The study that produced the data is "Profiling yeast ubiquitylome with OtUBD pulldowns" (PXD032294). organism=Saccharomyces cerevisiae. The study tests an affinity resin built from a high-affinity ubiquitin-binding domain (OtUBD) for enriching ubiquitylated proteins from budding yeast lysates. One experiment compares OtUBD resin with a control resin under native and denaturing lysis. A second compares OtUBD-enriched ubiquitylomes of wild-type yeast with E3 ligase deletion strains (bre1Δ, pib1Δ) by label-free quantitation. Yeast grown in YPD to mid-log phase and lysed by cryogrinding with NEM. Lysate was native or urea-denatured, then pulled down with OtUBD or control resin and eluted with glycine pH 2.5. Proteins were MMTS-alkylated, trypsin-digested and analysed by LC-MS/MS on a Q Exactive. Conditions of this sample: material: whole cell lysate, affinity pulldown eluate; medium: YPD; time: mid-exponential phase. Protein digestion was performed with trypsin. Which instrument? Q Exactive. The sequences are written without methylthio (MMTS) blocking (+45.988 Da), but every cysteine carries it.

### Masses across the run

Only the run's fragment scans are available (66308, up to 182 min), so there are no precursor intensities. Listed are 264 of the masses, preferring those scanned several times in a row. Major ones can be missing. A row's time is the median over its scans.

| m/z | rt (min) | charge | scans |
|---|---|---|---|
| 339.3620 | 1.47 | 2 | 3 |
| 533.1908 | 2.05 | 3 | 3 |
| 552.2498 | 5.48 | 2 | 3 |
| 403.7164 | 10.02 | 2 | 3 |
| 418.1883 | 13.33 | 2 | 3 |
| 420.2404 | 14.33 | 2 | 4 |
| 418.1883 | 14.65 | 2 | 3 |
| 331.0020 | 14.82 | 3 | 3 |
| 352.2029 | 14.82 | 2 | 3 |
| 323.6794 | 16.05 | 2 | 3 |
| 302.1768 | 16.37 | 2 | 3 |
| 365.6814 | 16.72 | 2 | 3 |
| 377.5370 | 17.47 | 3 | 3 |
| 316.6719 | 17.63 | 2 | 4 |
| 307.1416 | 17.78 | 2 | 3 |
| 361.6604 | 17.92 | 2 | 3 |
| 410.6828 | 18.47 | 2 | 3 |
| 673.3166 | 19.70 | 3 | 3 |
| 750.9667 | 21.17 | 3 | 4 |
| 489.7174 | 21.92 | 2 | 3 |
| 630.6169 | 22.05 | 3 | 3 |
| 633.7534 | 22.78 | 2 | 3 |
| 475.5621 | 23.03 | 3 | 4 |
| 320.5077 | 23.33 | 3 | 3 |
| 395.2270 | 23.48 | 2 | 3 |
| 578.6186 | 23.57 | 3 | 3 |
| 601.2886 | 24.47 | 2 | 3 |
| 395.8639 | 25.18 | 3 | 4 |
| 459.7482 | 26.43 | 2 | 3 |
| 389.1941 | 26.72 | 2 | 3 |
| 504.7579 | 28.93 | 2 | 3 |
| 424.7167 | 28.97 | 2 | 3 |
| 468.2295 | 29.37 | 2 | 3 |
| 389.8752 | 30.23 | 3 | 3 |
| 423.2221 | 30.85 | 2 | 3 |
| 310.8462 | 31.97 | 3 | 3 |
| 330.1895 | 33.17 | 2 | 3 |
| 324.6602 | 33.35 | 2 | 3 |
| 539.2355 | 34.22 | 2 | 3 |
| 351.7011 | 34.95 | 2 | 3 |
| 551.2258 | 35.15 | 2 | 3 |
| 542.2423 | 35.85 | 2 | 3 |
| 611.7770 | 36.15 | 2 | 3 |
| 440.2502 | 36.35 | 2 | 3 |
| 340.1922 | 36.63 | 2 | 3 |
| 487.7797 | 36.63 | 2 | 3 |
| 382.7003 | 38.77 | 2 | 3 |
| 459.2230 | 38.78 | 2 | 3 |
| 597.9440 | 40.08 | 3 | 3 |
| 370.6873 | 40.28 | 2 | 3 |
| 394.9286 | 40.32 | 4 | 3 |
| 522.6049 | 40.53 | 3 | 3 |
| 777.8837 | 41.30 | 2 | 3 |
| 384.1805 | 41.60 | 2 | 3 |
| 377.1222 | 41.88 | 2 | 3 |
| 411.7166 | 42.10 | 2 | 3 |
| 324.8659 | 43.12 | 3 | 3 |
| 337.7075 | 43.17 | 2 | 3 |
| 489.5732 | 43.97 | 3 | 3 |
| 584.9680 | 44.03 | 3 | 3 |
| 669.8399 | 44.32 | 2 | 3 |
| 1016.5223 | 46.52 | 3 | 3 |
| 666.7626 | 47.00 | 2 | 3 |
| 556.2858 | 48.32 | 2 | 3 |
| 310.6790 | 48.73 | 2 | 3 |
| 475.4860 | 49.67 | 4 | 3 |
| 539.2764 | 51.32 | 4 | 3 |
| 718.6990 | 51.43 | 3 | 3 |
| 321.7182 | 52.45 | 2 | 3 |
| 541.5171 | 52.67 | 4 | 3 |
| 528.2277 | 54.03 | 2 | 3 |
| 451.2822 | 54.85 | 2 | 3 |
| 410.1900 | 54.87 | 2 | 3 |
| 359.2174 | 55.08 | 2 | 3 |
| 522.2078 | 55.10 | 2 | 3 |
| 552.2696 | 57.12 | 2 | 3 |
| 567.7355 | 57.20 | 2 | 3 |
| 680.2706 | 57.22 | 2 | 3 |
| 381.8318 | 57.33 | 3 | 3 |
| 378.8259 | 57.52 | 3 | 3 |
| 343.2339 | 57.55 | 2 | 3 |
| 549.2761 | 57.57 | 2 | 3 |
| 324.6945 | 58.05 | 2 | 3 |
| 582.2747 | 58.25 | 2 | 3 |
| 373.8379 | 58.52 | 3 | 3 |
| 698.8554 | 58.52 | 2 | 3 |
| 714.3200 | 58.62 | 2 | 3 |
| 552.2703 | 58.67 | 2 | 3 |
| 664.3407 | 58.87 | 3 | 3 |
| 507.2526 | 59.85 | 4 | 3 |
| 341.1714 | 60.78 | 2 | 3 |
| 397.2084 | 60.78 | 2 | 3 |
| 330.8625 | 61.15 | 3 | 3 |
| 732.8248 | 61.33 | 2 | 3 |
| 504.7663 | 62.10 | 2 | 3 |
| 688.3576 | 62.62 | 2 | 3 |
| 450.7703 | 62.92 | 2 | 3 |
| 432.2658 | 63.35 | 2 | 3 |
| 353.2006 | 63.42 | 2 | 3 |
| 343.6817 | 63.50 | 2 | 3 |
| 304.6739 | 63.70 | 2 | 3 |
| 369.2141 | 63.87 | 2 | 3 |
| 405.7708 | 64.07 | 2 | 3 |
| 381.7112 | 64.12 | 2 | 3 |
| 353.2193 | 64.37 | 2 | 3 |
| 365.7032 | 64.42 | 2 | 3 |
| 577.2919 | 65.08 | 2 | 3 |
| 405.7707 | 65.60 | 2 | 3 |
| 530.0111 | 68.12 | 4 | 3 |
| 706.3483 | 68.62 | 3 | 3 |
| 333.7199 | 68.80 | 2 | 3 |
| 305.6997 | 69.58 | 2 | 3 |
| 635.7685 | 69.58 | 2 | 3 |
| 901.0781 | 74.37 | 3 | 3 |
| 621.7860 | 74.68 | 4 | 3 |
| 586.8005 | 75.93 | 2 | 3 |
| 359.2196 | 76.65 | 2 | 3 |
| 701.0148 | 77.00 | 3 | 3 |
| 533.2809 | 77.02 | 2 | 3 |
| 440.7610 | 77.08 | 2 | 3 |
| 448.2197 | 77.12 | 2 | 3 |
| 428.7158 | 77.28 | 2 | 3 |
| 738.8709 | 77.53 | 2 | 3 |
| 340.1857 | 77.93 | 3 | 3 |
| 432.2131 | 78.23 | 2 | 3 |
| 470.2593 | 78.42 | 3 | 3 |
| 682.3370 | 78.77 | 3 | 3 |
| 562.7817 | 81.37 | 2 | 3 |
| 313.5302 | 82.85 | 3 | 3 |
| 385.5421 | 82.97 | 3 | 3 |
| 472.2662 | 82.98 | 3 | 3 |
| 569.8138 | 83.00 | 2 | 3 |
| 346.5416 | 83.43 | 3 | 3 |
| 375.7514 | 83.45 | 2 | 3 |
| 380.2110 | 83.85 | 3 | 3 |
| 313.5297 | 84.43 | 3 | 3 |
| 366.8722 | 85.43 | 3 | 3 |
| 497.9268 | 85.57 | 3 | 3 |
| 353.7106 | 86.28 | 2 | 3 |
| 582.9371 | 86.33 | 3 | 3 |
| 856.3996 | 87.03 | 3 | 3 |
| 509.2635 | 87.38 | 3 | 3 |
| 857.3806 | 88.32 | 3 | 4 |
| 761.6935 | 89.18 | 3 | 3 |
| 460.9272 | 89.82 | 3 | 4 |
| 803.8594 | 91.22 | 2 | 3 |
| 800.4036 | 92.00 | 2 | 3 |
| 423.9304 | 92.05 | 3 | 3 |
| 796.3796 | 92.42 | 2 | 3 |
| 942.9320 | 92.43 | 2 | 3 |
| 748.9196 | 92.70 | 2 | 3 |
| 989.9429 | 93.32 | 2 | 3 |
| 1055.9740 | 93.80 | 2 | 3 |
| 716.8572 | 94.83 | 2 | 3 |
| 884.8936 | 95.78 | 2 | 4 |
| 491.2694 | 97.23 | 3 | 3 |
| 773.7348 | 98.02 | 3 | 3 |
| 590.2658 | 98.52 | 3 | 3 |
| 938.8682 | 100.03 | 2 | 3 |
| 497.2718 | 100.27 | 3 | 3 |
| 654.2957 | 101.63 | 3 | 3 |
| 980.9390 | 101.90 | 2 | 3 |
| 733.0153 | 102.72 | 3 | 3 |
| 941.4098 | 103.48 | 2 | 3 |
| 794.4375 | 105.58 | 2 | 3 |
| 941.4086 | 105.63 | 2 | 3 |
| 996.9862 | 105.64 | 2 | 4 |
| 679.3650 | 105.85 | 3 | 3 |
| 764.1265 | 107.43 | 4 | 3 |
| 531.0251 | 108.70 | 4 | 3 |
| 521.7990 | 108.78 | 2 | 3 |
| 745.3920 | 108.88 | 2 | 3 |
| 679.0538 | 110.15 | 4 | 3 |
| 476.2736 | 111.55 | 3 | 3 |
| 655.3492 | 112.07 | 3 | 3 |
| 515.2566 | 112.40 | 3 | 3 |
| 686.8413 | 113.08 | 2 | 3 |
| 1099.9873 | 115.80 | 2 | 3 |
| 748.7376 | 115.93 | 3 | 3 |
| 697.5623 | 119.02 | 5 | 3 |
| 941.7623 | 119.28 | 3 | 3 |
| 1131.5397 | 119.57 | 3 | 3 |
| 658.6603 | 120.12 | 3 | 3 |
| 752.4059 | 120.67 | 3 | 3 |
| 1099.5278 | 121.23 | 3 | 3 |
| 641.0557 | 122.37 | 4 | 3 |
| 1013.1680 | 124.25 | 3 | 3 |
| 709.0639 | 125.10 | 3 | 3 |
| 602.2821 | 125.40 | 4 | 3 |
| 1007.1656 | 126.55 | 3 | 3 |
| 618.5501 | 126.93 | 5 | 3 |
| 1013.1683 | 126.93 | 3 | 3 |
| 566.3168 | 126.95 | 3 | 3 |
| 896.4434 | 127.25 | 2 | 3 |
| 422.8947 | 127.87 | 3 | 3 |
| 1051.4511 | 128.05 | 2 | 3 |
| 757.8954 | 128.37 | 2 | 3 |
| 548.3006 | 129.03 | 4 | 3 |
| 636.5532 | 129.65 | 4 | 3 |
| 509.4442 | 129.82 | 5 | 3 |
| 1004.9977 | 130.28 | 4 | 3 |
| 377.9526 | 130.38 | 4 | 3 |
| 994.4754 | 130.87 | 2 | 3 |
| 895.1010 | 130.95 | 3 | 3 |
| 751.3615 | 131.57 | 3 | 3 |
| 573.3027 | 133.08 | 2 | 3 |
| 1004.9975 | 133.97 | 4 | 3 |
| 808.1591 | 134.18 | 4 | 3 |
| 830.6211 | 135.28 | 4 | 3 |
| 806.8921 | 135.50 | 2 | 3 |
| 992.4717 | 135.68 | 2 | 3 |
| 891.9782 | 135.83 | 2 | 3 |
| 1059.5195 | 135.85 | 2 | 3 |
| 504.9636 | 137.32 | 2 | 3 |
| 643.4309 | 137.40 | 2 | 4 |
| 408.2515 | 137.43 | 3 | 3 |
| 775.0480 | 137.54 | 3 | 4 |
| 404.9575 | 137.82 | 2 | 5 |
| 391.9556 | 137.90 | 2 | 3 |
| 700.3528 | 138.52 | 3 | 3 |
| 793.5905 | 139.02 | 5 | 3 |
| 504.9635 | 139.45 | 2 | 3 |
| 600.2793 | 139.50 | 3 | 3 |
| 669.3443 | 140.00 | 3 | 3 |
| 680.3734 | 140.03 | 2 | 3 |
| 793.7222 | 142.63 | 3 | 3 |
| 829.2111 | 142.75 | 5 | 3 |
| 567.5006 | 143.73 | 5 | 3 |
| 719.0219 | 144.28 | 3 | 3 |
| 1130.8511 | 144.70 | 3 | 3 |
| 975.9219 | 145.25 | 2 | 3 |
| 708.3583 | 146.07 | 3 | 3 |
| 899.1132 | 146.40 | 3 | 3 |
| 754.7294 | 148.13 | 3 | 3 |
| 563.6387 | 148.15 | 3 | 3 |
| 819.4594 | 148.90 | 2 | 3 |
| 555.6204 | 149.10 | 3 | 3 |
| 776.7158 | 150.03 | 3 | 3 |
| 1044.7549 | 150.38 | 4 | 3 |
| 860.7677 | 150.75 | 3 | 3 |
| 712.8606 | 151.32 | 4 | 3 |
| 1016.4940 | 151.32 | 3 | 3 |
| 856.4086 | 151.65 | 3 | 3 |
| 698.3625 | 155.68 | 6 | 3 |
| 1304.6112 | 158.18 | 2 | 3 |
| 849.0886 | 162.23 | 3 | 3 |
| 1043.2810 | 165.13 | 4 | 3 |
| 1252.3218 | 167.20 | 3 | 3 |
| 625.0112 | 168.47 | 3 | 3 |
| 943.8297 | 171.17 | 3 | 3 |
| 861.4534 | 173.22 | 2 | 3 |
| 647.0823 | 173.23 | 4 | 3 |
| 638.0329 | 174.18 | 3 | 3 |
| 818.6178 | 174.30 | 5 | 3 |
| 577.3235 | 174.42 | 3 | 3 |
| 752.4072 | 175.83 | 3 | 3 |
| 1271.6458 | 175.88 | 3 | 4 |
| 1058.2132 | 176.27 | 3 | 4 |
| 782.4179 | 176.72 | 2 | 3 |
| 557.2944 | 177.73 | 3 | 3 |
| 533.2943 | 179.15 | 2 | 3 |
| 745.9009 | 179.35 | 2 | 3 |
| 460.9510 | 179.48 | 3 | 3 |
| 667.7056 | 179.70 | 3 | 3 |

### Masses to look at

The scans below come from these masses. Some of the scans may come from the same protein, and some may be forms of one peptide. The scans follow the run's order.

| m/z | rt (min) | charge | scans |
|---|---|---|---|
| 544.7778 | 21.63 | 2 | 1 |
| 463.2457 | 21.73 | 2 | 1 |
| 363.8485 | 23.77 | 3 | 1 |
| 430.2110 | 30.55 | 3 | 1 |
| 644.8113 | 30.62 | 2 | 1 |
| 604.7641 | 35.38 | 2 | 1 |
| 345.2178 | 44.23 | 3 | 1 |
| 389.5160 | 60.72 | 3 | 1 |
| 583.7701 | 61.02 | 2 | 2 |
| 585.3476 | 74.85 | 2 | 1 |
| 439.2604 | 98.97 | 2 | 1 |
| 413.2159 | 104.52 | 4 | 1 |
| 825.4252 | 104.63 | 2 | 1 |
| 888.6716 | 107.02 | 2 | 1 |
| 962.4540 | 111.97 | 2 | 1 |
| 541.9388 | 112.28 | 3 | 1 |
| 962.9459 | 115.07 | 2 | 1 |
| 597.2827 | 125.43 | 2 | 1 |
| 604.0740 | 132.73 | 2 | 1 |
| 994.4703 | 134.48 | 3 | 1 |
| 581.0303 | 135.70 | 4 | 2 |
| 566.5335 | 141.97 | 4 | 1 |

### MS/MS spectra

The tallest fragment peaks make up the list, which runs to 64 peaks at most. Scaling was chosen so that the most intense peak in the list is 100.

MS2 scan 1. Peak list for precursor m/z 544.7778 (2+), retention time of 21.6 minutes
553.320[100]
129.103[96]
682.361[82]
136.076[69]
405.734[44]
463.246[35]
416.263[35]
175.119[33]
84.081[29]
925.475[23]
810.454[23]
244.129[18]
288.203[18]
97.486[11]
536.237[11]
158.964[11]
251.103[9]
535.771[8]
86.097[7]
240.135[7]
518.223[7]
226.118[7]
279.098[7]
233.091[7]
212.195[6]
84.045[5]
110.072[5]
Potential peptides: {"YDKEHQIR": "99%"}
Protein: Phosphomannomutase (SEC53, P07283)
Fragment matches: imm E-H2O at 84.045; imm K-NH3 at 84.081; imm L/I at 86.097; imm H at 110.072; imm Y at 136.076; y1+ at 175.119; DK internal at 244.129; a2+ at 251.103; b2+ at 279.098; y2+ at 288.203; y6++ at 405.734; y3+ at 416.263; y7++ at 463.246; b4-H2O+ at 518.223; parent-H2O++ at 535.771; b4+ at 536.237; y4+ at 553.320; y5+ at 682.361; y6+ at 810.454; y7+ at 925.475

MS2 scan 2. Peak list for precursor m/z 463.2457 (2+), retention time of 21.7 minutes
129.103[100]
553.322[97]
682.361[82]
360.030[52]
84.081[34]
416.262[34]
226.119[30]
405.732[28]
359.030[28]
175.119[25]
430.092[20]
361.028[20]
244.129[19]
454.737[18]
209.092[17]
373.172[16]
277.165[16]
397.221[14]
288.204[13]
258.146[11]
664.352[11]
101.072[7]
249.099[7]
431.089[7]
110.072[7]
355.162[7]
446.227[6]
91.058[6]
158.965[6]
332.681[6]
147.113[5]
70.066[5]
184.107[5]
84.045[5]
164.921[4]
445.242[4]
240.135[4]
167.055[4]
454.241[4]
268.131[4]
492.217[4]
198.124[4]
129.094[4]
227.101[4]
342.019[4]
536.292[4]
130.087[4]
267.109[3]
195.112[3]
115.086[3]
Against scan 1, this peptide measures about 163.06 Da lighter. Shared peaks include scan 1's y1+, y2+, y3+, y4+, y5+ and y6++. Moved by the same mass: that scan's b4+ to 373.172 (b3+ here).
Potential peptides: {"DKEHQIR": "99%"}
Protein: Phosphomannomutase (SEC53, P07283)
Fragment matches: imm E-H2O at 84.045; imm K-NH3 at 84.081; imm Q at 101.072; imm H at 110.072; y1+ at 175.119; b2-H2O+ at 226.119; b2-NH3+ at 227.101; KE-H2O internal at 240.135; b2+ at 244.129; EH-H2O internal at 249.099; KE internal at 258.146; EH internal at 267.109; y4++ at 277.165; y2+ at 288.204; y5-H2O++ at 332.681; b3-H2O+ at 355.162; b3+ at 373.172; y6-NH3++ at 397.221; y6++ at 405.732; y3+ at 416.262; parent-H2O++ at 454.241; parent-NH3++ at 454.737; b4-H2O+ at 492.217; y4-NH3+ at 536.292; y4+ at 553.322; y5-H2O+ at 664.352; y5+ at 682.361

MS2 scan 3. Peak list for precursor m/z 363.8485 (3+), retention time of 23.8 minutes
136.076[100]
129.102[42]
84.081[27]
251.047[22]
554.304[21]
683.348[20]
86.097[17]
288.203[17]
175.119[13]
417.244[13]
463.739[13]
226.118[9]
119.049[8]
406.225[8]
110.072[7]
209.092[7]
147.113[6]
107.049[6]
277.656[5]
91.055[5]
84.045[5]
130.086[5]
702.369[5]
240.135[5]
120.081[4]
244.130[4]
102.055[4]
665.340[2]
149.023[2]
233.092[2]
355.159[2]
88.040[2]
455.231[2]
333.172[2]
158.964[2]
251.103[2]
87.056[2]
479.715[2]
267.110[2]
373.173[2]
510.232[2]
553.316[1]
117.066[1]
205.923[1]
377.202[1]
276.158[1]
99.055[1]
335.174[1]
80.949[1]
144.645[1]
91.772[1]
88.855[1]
Relative to scan 1, the neutral mass is about 0.98 Da heavier. Recurring here: scan 1's y1+ and y2+. Shifted by that mass, divided by the ion's charge: that scan's y3+ to 417.244, y4+ to 554.304, y5+ to 683.348, y6++ to 406.225, y7++ to 463.739.
Potential peptides: {"YDKEHQ(deam)IR": "99%"}
Protein: Phosphomannomutase (SEC53, P07283)
Fragment matches: imm E-H2O at 84.045; imm K-NH3 at 84.081; imm L/I at 86.097; imm D at 88.040; imm E at 102.055; imm H at 110.072; imm Y at 136.076; y1+ at 175.119; DK internal at 244.130; a2+ at 251.103; EH internal at 267.110; y4++ at 277.656; y2+ at 288.203; y5-H2O++ at 333.172; DKE-H2O internal at 355.159; DKE internal at 373.173; y6++ at 406.225; y3+ at 417.244; y7++ at 463.739; DKEH internal at 510.232; y4+ at 554.304; y5-H2O+ at 665.340; y5+ at 683.348

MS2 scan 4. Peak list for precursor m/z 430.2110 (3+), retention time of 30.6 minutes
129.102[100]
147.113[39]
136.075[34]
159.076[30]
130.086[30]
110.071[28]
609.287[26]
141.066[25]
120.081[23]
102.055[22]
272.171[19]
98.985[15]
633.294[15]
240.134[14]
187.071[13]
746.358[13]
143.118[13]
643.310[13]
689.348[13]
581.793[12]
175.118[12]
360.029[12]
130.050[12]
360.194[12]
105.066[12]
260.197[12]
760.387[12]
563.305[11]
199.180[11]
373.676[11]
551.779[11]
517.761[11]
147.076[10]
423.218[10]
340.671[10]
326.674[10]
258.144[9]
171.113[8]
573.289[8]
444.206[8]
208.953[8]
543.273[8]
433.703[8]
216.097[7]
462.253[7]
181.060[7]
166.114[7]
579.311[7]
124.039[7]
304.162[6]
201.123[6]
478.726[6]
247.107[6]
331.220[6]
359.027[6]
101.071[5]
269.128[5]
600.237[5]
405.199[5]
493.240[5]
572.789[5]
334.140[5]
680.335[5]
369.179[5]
Potential peptides: {"GEKEVHGEFEK": "99%"}
Protein: V-type proton ATPase catalytic subunit A (VMA1, P17255)
Fragment matches: imm E at 102.055; imm H at 110.071; imm F at 120.081; y1-H2O+ at 129.102; y1-NH3+ at 130.086; y1+ at 147.113; a2+ at 159.076; b2+ at 187.071; y2-H2O+ at 258.144; GEF internal at 334.140; b6++ at 340.671; b7++ at 369.179; y6++ at 373.676; b8++ at 433.703; b4+ at 444.206; y8-H2O++ at 478.726; b5+ at 543.273; y9++ at 551.779; y5+ at 609.287; b6+ at 680.335

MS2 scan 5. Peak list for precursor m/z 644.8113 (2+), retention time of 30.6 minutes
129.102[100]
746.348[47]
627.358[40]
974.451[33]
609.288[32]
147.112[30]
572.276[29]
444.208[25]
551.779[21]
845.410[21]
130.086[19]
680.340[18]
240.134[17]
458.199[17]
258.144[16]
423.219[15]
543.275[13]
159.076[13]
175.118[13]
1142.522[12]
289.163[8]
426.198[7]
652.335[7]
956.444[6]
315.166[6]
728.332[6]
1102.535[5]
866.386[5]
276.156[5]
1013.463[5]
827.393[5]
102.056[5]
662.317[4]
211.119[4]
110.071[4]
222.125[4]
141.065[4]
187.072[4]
The same neutral mass as scan 4, in a different charge state and at about the same time. Recurring here: that scan's b2+, b4+, b5+, b6+, y1+, y5+ and y9++.
Potential peptides: {"GEKEVHGEFEK": "99%"}
Protein: V-type proton ATPase catalytic subunit A (VMA1, P17255)
Fragment matches: imm E at 102.056; imm H at 110.071; y1-H2O+ at 129.102; y1-NH3+ at 130.086; y1+ at 147.112; a2+ at 159.076; b2+ at 187.072; y2-H2O+ at 258.144; y2+ at 276.156; b3+ at 315.166; y3+ at 423.219; b4-H2O+ at 426.198; b4+ at 444.208; b5+ at 543.275; y9++ at 551.779; y5+ at 609.288; a6+ at 652.335; b6-H2O+ at 662.317; b6+ at 680.340; y6-H2O+ at 728.332; y6+ at 746.348; y7-H2O+ at 827.393; y7+ at 845.410; b8+ at 866.386; y8-H2O+ at 956.444; y8+ at 974.451; b9+ at 1013.463; y9+ at 1102.535; b10+ at 1142.522

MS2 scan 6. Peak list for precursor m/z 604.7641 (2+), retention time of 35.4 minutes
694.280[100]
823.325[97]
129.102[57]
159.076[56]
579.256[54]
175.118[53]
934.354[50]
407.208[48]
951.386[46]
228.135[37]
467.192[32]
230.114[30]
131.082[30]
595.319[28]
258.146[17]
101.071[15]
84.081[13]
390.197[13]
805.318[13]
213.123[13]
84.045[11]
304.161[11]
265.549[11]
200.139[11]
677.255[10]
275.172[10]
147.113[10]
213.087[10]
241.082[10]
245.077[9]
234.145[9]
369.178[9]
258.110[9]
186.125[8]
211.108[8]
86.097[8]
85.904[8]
Potential peptides: unassigned

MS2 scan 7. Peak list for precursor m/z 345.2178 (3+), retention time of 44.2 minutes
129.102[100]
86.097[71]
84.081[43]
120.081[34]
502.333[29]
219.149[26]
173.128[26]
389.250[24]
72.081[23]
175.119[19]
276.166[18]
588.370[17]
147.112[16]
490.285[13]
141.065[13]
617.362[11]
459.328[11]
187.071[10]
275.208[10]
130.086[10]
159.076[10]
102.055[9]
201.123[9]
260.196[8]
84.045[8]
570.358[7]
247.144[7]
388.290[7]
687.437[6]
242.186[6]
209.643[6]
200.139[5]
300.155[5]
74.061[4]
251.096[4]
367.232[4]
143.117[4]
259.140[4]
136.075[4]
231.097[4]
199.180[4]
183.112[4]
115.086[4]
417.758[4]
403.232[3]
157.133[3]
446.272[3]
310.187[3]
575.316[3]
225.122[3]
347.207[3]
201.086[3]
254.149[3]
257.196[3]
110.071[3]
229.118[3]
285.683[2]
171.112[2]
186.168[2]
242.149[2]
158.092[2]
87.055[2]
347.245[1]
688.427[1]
Potential peptides: {"AKFVEALKK": "99%"}
Protein: Phosphomannomutase (SEC53, P07283)
Fragment matches: imm V at 72.081; y1++ at 74.061; imm E-H2O at 84.045; imm K-NH3 at 84.081; imm L/I at 86.097; imm E at 102.055; imm F at 120.081; y1-H2O+ at 129.102; y1-NH3+ at 130.086; y1+ at 147.112; b2-NH3+ at 183.112; b2+ at 200.139; y2-H2O+ at 257.196; y2+ at 275.208; y5-H2O++ at 285.683; VEA internal at 300.155; b3+ at 347.207; y3+ at 388.290; y7++ at 417.758; b4+ at 446.272; y4+ at 459.328; y5-H2O+ at 570.358; b5+ at 575.316; y5+ at 588.370; y6+ at 687.437

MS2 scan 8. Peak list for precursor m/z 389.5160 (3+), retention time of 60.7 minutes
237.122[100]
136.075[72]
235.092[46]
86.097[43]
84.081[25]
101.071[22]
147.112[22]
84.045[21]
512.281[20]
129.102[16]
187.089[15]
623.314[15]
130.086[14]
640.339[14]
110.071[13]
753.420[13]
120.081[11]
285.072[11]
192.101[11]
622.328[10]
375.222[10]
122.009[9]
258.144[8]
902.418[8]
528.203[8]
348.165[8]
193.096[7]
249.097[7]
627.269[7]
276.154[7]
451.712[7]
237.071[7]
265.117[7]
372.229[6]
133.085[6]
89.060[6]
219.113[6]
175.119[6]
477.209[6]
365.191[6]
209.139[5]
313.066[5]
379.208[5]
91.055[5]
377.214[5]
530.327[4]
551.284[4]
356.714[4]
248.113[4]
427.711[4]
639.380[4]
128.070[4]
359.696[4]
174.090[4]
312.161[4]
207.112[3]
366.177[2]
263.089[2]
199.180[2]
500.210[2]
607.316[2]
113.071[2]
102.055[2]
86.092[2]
Potential peptides: {"TYCLQHVEK": "99%"}
Protein: Phosphomannomutase (SEC53, P07283)
Fragment matches: imm E-H2O at 84.045; imm K-NH3 at 84.081; imm L/I at 86.097; imm Q at 101.071; imm E at 102.055; imm H at 110.071; y1-H2O+ at 129.102; y1-NH3+ at 130.086; imm Y at 136.075; y1+ at 147.112; CL-CO internal at 235.092; a2+ at 237.122; y2-H2O+ at 258.144; CL internal at 263.089; b2+ at 265.117; y2+ at 276.154; YC-CO internal at 285.072; y5-NH3++ at 312.161; YC internal at 313.066; HVE-H2O internal at 348.165; QHV internal at 365.191; HVE internal at 366.177; y3+ at 375.222; y6++ at 377.214; LQH internal at 379.208; y7++ at 451.712; y4+ at 512.281; CLQH internal at 528.203; y5-H2O+ at 622.328; y5-NH3+ at 623.314; y5+ at 640.339; y6+ at 753.420; y7+ at 902.418

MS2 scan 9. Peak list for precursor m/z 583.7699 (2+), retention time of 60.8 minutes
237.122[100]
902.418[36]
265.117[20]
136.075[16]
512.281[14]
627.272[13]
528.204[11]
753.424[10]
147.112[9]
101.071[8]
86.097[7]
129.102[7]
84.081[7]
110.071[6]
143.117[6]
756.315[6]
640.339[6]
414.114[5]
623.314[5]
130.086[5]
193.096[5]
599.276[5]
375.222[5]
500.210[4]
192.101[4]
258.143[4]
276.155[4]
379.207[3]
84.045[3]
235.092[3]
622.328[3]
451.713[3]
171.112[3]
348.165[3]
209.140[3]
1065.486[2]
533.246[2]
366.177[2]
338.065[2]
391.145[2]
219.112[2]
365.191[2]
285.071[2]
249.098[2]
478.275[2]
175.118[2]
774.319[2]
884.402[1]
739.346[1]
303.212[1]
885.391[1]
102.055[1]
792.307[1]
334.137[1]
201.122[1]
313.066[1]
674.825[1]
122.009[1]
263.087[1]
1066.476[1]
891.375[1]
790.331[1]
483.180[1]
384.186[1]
The same neutral mass as scan 8, in a different charge state and at about the same time. Shared peaks include scan 8's y1+, y2+, y3+, y4+, y5+, y6+, y7+ and y7++.
Potential peptides: {"TYCLQHVEK": "99%"}
Protein: Phosphomannomutase (SEC53, P07283)
Fragment matches: imm E-H2O at 84.045; imm K-NH3 at 84.081; imm L/I at 86.097; imm Q at 101.071; imm E at 102.055; imm H at 110.071; y1-H2O+ at 129.102; y1-NH3+ at 130.086; imm Y at 136.075; y1+ at 147.112; CL-CO internal at 235.092; a2+ at 237.122; y2-H2O+ at 258.143; CL internal at 263.087; b2+ at 265.117; y2+ at 276.155; YC-CO internal at 285.071; YC internal at 313.066; HVE-H2O internal at 348.165; QHV internal at 365.191; HVE internal at 366.177; y3+ at 375.222; LQH internal at 379.207; CLQ internal at 391.145; b3+ at 414.114; y7++ at 451.713; LQHV internal at 478.275; y4+ at 512.281; CLQH internal at 528.204; y8++ at 533.246; y5-H2O+ at 622.328; y5-NH3+ at 623.314; y5+ at 640.339; y6+ at 753.424; b6+ at 792.307; y7-H2O+ at 884.402; y7-NH3+ at 885.391; b7+ at 891.375; y7+ at 902.418; y8+ at 1065.486

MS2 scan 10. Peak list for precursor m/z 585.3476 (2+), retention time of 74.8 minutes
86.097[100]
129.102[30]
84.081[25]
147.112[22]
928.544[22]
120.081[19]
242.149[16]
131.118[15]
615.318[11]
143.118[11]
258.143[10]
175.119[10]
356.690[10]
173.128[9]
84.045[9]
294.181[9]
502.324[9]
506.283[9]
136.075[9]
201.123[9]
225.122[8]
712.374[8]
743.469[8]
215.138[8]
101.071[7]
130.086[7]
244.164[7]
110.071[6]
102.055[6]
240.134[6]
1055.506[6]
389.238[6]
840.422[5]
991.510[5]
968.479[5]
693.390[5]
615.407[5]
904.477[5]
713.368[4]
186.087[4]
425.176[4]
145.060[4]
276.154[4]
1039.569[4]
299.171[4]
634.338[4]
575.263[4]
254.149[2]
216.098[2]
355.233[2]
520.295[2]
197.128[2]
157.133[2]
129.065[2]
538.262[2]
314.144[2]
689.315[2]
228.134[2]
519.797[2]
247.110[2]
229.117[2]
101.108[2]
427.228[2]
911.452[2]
Potential peptides: {"IQGQGAILIEK": "99%"}
Protein: dTTP/UTP pyrophosphatase (YOR111W, Q99210)
Fragment matches: imm E-H2O at 84.045; imm K-NH3 at 84.081; imm L/I at 86.097; imm Q at 101.071; imm K at 101.108; imm E at 102.055; GA internal at 129.065; y1-H2O+ at 129.102; y1-NH3+ at 130.086; y1+ at 147.112; QG internal at 186.087; b2-NH3+ at 225.122; b2+ at 242.149; y2-H2O+ at 258.143; y2+ at 276.154; b3+ at 299.171; QGQ internal at 314.144; GAIL internal at 355.233; y3+ at 389.238; b4+ at 427.228; y4+ at 502.324; y10-H2O++ at 519.797; y10-NH3++ at 520.295; b6-NH3+ at 538.262; y5+ at 615.407; y7+ at 743.469; y9+ at 928.544; y10-NH3+ at 1039.569

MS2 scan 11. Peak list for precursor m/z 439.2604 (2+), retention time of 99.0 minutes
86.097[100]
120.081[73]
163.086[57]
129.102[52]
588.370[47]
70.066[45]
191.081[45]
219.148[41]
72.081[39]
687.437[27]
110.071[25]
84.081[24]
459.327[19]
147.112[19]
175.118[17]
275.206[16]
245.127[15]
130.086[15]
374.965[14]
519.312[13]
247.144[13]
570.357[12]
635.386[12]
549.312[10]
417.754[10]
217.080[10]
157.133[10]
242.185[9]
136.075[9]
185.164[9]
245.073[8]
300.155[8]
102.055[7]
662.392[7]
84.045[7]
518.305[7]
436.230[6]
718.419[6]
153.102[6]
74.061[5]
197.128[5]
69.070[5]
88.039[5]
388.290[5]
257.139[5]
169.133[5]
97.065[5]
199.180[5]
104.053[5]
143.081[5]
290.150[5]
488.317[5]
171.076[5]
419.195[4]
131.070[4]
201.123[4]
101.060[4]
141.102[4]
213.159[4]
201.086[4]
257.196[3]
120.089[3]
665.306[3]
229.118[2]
Compared with scan 7, the neutral mass is about 156.13 Da lighter. Recurring here: that scan's y1+, y2+, y3+, y4+, y5+ and y6+. Shifted by that mass: scan 7's b3+ to 191.081 (b1+ here), b4+ to 290.150 (b2+ here), b5+ to 419.195 (b3+ here).
Potential peptides: {"(carb)-FVEALKK": "90%"}
Protein: Phosphomannomutase (SEC53, P07283)
Fragment matches: imm V at 72.081; imm E-H2O at 84.045; imm K-NH3 at 84.081; imm L/I at 86.097; imm E at 102.055; imm F at 120.081; y1-H2O+ at 129.102; y1-NH3+ at 130.086; y1+ at 147.112; a1+ at 163.086; b1+ at 191.081; EA internal at 201.086; VE-CO internal at 201.123; VE internal at 229.118; LK internal at 242.185; y2-H2O+ at 257.196; y2+ at 275.206; b2+ at 290.150; VEA internal at 300.155; y3+ at 388.290; b3+ at 419.195; y4+ at 459.327; y5-H2O+ at 570.357; y5+ at 588.370; y6+ at 687.437

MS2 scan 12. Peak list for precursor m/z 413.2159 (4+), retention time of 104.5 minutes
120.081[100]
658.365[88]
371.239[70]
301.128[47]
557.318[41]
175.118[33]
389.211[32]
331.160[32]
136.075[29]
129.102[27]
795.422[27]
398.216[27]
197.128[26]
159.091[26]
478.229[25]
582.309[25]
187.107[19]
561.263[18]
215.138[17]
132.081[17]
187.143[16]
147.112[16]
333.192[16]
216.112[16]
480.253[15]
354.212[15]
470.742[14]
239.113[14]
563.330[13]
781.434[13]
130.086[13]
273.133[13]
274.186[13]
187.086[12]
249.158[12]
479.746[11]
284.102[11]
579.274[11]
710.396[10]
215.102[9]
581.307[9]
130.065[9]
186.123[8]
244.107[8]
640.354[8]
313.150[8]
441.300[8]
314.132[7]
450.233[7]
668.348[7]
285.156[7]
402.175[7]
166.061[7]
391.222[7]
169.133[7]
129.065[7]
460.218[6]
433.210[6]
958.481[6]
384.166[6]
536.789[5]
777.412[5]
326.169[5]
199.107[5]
Potential peptides: {"KSDFTLYHTWPVR": "99%"}
Protein: V-type proton ATPase catalytic subunit A (VMA1, P17255)
Fragment matches: imm F at 120.081; imm Y at 136.075; imm W at 159.091; PV-CO internal at 169.133; y1+ at 175.118; y3++ at 186.123; TL-CO internal at 187.143; PV internal at 197.128; b2-NH3+ at 199.107; TL internal at 215.138; HT internal at 239.113; YH-CO internal at 273.133; y2+ at 274.186; YH internal at 301.128; b3-H2O+ at 313.150; b3-NH3+ at 314.132; b3+ at 331.160; y3-NH3+ at 354.212; y3+ at 371.239; YHT-H2O internal at 384.166; y6-H2O++ at 389.211; y6++ at 398.216; YHT internal at 402.175; a4+ at 450.233; b4-H2O+ at 460.218; y7-H2O++ at 470.742; b4+ at 478.229; y7++ at 479.746; y4+ at 557.318; b5-H2O+ at 561.263; b5+ at 579.274; y5-H2O+ at 640.354; y5+ at 658.365; y6-H2O+ at 777.412; y6+ at 795.422; y7+ at 958.481

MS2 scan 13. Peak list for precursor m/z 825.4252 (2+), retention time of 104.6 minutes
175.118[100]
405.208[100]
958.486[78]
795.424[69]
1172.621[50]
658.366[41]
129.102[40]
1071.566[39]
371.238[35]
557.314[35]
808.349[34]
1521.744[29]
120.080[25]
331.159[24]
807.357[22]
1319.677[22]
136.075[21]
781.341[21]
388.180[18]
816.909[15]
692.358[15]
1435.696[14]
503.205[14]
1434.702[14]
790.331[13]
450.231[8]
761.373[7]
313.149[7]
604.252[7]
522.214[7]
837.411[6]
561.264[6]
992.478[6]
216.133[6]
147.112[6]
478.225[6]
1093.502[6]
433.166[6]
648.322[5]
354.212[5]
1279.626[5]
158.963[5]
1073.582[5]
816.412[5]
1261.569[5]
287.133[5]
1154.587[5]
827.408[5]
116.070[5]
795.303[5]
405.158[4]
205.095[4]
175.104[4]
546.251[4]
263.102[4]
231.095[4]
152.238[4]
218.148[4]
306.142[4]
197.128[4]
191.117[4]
The same neutral mass as scan 12, at another charge and at about the same time. The peaks in common include scan 12's b3+, b4+, y1+, y3+, y4+, y5+, y6+ and y7+.
Potential peptides: {"KSDFTLYHTWPVR": "99%"}
Protein: V-type proton ATPase catalytic subunit A (VMA1, P17255)
Fragment matches: imm F at 120.080; imm Y at 136.075; y1+ at 175.118; PV internal at 197.128; b2+ at 216.133; DF internal at 263.102; b3-H2O+ at 313.149; b3+ at 331.159; y3-NH3+ at 354.212; y3+ at 371.238; a4+ at 450.231; b4+ at 478.225; y4+ at 557.314; b5-H2O+ at 561.264; y5+ at 658.366; b6+ at 692.358; y12++ at 761.373; y6+ at 795.424; parent-H2O++ at 816.412; parent-NH3++ at 816.909; b7-H2O+ at 837.411; y7+ at 958.486; b8+ at 992.478; y8+ at 1071.566; y9+ at 1172.621; y10+ at 1319.677; y11+ at 1434.702; y11+ M+1 at 1435.696; y12+ at 1521.744

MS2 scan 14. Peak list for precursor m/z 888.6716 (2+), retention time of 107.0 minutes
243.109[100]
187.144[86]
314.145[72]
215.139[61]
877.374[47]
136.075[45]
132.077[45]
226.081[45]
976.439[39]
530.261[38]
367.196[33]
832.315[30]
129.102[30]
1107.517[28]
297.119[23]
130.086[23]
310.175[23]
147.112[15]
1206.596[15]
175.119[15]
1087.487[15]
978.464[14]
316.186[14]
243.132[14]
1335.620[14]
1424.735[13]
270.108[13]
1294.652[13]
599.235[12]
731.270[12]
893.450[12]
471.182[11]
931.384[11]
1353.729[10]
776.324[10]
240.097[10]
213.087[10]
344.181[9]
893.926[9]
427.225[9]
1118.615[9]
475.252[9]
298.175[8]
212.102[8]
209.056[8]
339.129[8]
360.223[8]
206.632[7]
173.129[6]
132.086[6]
Potential peptides: no peptide assigned

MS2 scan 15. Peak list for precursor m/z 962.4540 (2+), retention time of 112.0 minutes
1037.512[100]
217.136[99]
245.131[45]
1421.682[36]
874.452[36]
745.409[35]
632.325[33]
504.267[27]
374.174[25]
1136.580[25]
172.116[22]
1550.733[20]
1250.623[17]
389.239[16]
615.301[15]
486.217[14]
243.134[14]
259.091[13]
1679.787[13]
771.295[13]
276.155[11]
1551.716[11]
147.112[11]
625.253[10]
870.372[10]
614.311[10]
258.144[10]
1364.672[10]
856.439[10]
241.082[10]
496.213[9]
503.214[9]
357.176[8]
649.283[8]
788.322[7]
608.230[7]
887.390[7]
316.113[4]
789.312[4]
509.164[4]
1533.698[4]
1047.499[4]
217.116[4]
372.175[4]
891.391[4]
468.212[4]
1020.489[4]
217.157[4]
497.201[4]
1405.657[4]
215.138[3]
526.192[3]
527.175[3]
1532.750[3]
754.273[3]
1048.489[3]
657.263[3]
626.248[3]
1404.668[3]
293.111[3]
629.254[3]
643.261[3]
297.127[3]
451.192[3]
Potential peptides: {"MLEEGNNVYEIQDLEK": "99%"}
Protein: Purine-cytosine permease FCY2 (FCY2, P17064)
Fragment matches: y1+ at 147.112; LE-CO internal at 215.138; a2+ at 217.136; EE-H2O internal at 241.082; LE internal at 243.134; b2+ at 245.131; y2-H2O+ at 258.144; EE internal at 259.091; y2+ at 276.155; YE internal at 293.111; EEG internal at 316.113; IQD internal at 357.176; LEE internal at 372.175; b3+ at 374.174; y3+ at 389.239; EIQD internal at 486.217; b4+ at 503.214; y4+ at 504.267; y5-H2O+ at 614.311; y5-NH3+ at 615.301; y5+ at 632.325; y6+ at 745.409; b7-NH3+ at 771.295; b7+ at 788.322; y7-H2O+ at 856.439; b8-NH3+ at 870.372; y7+ at 874.452; b8+ at 887.390; y8-NH3+ at 1020.489; y8+ at 1037.512; y9+ at 1136.580; y10+ at 1250.623; y11+ at 1364.672; y12-NH3+ at 1404.668; y12+ at 1421.682; y13-NH3+ at 1533.698; y13+ at 1550.733; y14+ at 1679.787

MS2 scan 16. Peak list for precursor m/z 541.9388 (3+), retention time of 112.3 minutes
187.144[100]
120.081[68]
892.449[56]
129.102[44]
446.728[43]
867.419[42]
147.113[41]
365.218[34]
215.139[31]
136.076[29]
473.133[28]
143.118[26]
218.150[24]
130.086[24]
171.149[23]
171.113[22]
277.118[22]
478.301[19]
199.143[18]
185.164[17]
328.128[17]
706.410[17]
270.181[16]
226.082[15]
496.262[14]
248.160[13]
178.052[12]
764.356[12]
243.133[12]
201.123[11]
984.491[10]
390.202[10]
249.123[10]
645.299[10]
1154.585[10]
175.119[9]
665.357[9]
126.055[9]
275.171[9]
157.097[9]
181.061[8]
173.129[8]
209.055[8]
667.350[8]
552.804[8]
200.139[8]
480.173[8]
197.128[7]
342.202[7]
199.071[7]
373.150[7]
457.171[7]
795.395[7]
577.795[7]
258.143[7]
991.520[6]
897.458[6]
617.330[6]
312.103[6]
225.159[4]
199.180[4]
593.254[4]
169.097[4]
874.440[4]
Potential peptides: {"ENFELVPFRDETK": "99%"}
Protein: dTTP/UTP pyrophosphatase (YOR111W, Q99210)
Fragment matches: imm F at 120.081; y1-H2O+ at 129.102; y1-NH3+ at 130.086; y1+ at 147.113; b2-H2O+ at 226.082; y2+ at 248.160; ELV internal at 342.202; b3-H2O+ at 373.150; FEL internal at 390.202; y7++ at 446.728; y8++ at 496.262; y9++ at 552.804; y10++ at 617.330; PFRDE internal at 645.299; y6+ at 795.395; y7-H2O+ at 874.440; y7+ at 892.449; y8+ at 991.520

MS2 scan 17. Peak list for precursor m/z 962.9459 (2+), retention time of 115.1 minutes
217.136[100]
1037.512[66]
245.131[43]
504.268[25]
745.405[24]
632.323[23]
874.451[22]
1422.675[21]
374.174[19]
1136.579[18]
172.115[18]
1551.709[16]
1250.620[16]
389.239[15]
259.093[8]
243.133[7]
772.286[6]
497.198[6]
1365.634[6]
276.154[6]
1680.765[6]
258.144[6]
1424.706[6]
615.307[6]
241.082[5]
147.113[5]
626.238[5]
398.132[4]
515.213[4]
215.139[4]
Against scan 15, the neutral mass is about 0.98 Da heavier. The peaks in common include that scan's y3+, y4+, y5+, y6+, y7+, y8+, y9+ and y10+. Shifted by that mass: that scan's y11+ to 1365.634, y12+ to 1422.675, y13+ to 1551.709, y14+ to 1680.765.
Potential peptides: {"MLEEGN(deam)NVYEIQDLEK": "90%", "MLEEGNN(deam)VYEIQDLEK": "5%"}
The site of the modification is ambiguous.
Protein: Purine-cytosine permease FCY2 (FCY2, P17064)
Fragment matches (first sequence): y1+ at 147.113; LE-CO internal at 215.139; a2+ at 217.136; EE-H2O internal at 241.082; LE internal at 243.133; b2+ at 245.131; y2-H2O+ at 258.144; EE internal at 259.093; y2+ at 276.154; b3+ at 374.174; y3+ at 389.239; y4+ at 504.268; y5+ at 632.323; y6+ at 745.405; b7-NH3+ at 772.286; y7+ at 874.451; y8+ at 1037.512; y9+ at 1136.579; y10+ at 1250.620; y11+ at 1365.634; y12+ at 1422.675; y13+ at 1551.709; y14+ at 1680.765

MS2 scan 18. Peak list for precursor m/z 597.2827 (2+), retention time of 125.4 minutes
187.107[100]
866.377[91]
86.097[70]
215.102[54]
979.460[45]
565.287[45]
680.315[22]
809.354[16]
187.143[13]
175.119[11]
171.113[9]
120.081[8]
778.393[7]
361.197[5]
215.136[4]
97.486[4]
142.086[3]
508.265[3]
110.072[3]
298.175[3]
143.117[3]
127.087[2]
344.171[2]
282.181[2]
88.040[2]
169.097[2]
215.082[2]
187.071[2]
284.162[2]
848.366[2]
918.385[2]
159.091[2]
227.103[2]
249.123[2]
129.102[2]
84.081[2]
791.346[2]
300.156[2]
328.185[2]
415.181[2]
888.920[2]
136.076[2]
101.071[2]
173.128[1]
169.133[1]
Potential peptides: {"DVLGEDGFWR": "99%"}
Protein: High-affinity methionine permease (MUP1, P50276)
Fragment matches: imm L/I at 86.097; a1+ at 88.040; imm F at 120.081; LG-CO internal at 143.117; imm W at 159.091; LG internal at 171.113; y1+ at 175.119; GE internal at 187.071; a2+ at 187.107; b2+ at 215.102; LGE internal at 300.156; b3+ at 328.185; y2-NH3+ at 344.171; y2+ at 361.197; LGED internal at 415.181; y3+ at 508.265; y4+ at 565.287; y5+ at 680.315; y6-H2O+ at 791.346; y6+ at 809.354; y7-H2O+ at 848.366; y7+ at 866.377; y8+ at 979.460

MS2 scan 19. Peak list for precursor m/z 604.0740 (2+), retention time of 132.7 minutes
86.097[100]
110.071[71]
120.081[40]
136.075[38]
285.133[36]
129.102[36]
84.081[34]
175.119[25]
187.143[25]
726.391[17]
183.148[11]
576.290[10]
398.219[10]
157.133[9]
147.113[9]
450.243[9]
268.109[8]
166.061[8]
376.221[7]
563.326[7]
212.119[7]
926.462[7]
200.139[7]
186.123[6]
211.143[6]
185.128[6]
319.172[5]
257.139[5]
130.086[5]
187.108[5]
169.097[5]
Potential peptides: no reliable match

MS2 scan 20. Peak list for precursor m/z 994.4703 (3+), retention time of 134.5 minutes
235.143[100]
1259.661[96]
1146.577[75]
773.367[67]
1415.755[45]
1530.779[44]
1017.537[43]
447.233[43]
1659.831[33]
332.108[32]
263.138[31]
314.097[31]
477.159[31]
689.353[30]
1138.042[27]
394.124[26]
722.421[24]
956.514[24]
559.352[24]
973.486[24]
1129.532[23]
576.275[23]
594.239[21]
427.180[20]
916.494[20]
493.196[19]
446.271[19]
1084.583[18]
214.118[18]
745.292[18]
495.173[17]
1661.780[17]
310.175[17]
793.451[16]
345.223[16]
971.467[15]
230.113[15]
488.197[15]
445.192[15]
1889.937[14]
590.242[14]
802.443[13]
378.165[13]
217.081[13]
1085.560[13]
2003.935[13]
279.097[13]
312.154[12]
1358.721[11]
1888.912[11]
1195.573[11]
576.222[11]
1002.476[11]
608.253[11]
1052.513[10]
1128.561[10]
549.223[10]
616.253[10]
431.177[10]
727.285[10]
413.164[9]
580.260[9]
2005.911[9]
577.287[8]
Potential peptides: {"VYDDTIGDVDTQEDGVIETNIIEHYK": "99%"}
Protein: High-affinity methionine permease (MUP1, P50276)
Fragment matches: DT internal at 217.081; TQ internal at 230.113; a2+ at 235.143; b2+ at 263.138; YD internal at 279.097; y2+ at 310.175; DDT-H2O internal at 314.097; DDT internal at 332.108; b3+ at 378.165; YDD internal at 394.124; DVDT internal at 431.177; DDTI internal at 445.192; y3+ at 447.233; b4+ at 493.196; YDDT internal at 495.173; b5-H2O+ at 576.222; y4+ at 576.275; b5+ at 594.239; y5+ at 689.353; y6+ at 802.443; y7+ at 916.494; y17++ at 1002.476; y8+ at 1017.537; y9-H2O+ at 1128.561; y9-NH3+ at 1129.532; y20++ at 1138.042; y9+ at 1146.577; y10+ at 1259.661; y11+ at 1358.721; y12+ at 1415.755; y13+ at 1530.779; y14+ at 1659.831; y16+ at 1888.912; y17+ at 2003.935

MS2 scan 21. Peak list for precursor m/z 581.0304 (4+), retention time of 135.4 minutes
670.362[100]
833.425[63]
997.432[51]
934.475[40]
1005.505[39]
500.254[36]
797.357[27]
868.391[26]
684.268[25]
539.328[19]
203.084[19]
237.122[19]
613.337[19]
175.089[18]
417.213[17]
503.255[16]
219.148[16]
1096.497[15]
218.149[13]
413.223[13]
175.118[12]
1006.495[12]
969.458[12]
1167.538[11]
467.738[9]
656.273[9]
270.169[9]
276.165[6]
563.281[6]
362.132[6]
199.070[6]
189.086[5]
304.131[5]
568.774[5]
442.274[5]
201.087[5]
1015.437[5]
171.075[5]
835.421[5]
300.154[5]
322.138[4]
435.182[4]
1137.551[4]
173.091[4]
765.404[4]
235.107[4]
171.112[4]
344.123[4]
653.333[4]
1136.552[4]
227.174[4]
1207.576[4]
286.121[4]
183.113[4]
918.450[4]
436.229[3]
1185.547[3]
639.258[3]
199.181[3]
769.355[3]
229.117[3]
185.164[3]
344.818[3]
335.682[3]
Potential peptides: {"ESYANHLAEVAMATYGLSHTR": "90%"}
Protein: Pleiotropic ABC efflux transporter of multiple drugs (PDR5, P33302)
Fragment matches: VA internal at 171.112; AT internal at 173.091; AM-CO internal at 175.089; y1+ at 175.118; a2+ at 189.086; b2-H2O+ at 199.070; AE internal at 201.087; AM internal at 203.084; EV internal at 229.117; YA internal at 235.107; y2+ at 276.165; MAT-H2O internal at 286.121; AEV internal at 300.154; MAT internal at 304.131; SYA internal at 322.138; y6++ at 335.682; b3-H2O+ at 362.132; y3+ at 413.223; y7++ at 417.213; ANHL internal at 436.229; y8++ at 467.738; y4+ at 500.254; y9++ at 503.255; y10++ at 568.774; y5+ at 613.337; y6-NH3+ at 653.333; y6+ at 670.362; b6-H2O+ at 684.268; b7-H2O+ at 797.357; y7+ at 833.425; b8-H2O+ at 868.391; y8+ at 934.475; b9-H2O+ at 997.432; y9+ at 1005.505; b9+ at 1015.437; b10-H2O+ at 1096.497; y10+ at 1136.552; y10+ M+1 at 1137.551; b11-H2O+ at 1167.538; b11+ at 1185.547; y11+ at 1207.576

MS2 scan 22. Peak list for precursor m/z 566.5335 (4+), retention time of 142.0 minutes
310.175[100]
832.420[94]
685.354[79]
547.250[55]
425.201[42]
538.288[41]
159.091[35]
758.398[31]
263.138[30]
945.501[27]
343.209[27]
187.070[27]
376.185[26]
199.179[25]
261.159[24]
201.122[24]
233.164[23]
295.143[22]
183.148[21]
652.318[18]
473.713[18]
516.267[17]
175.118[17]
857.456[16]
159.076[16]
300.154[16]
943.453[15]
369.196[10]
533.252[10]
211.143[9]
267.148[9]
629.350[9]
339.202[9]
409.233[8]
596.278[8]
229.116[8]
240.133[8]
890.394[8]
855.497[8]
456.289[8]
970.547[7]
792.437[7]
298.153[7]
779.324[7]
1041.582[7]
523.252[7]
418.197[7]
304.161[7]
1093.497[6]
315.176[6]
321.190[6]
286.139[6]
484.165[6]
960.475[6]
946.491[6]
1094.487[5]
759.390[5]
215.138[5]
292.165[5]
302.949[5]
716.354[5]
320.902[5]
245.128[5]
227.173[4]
Potential peptides: {"WKDGGHHQFPLQFFIDYK": "99%"}
Protein: Probable oxidoreductase AIM17 (AIM17, P23180)
Fragment matches: imm W at 159.091; PL-CO internal at 183.148; ID-CO internal at 201.122; PL internal at 211.143; ID internal at 229.116; FI-CO internal at 233.164; FP internal at 245.128; FI internal at 261.159; FF-CO internal at 267.148; y2-H2O+ at 292.165; FF internal at 295.143; b2-NH3+ at 298.153; y2+ at 310.175; b2+ at 315.176; PLQ internal at 339.202; FID internal at 376.185; y3+ at 425.201; b8++ at 473.713; FFID internal at 523.252; y4+ at 538.288; b9++ at 547.250; b11++ at 652.318; y5+ at 685.354; b12++ at 716.354; y6+ at 832.420; y7-NH3+ at 943.453; y7+ at 960.475; b9+ at 1093.497

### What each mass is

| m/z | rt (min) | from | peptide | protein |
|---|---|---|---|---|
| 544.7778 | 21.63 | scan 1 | YDKEHQIR | SEC53 |
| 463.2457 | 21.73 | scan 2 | DKEHQIR | SEC53 |
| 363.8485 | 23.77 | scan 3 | YDKEHQ(deam)IR | SEC53 |
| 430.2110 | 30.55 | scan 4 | GEKEVHGEFEK | VMA1 |
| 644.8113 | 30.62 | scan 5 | GEKEVHGEFEK | VMA1 |
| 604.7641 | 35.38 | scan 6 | unknown | - |
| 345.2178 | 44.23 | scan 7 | AKFVEALKK | SEC53 |
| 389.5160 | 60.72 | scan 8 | TYCLQHVEK | SEC53 |
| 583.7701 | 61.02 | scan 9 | TYCLQHVEK | SEC53 |
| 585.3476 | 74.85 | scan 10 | IQGQGAILIEK | YOR111W |
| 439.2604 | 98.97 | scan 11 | (carb)-FVEALKK | SEC53 |
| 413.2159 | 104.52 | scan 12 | KSDFTLYHTWPVR | VMA1 |
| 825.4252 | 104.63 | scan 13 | KSDFTLYHTWPVR | VMA1 |
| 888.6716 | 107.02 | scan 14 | unknown | - |
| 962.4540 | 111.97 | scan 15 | MLEEGNNVYEIQDLEK | FCY2 |
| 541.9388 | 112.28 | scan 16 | ENFELVPFRDETK | YOR111W |
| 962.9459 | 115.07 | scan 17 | MLEEGN(deam)NVYEIQDLEK (site uncertain) | FCY2 |
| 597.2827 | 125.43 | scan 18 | DVLGEDGFWR | MUP1 |
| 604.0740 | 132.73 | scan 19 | unknown | - |
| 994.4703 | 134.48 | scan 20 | VYDDTIGDVDTQEDGVIETNIIEHYK | MUP1 |
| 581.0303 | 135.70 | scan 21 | ESYANHLAEVAMATYGLSHTR | PDR5 |
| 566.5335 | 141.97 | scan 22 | WKDGGHHQFPLQFFIDYK | AIM17 |

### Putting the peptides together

- Scans 1, 2, 3, 7, 8, 9 and 11: 5 peptides of Phosphomannomutase (SEC53, P07283). These scans cover residues 154-170 and 197-205 of its 254 residues.
- Scans 4, 5, 12 and 13: 2 peptides of V-type proton ATPase catalytic subunit A (VMA1, P17255). These scans cover residues 207-219 and 1047-1057 of its 1071 residues.
- Scans 10 and 16: 2 peptides of dTTP/UTP pyrophosphatase (YOR111W, Q99210). These scans cover residues 153-165 and 195-205 of its 232 residues.
- Scans 18 and 20: 2 peptides of High-affinity methionine permease (MUP1, P50276). These scans cover residues 527-536 and 542-567 of its 574 residues.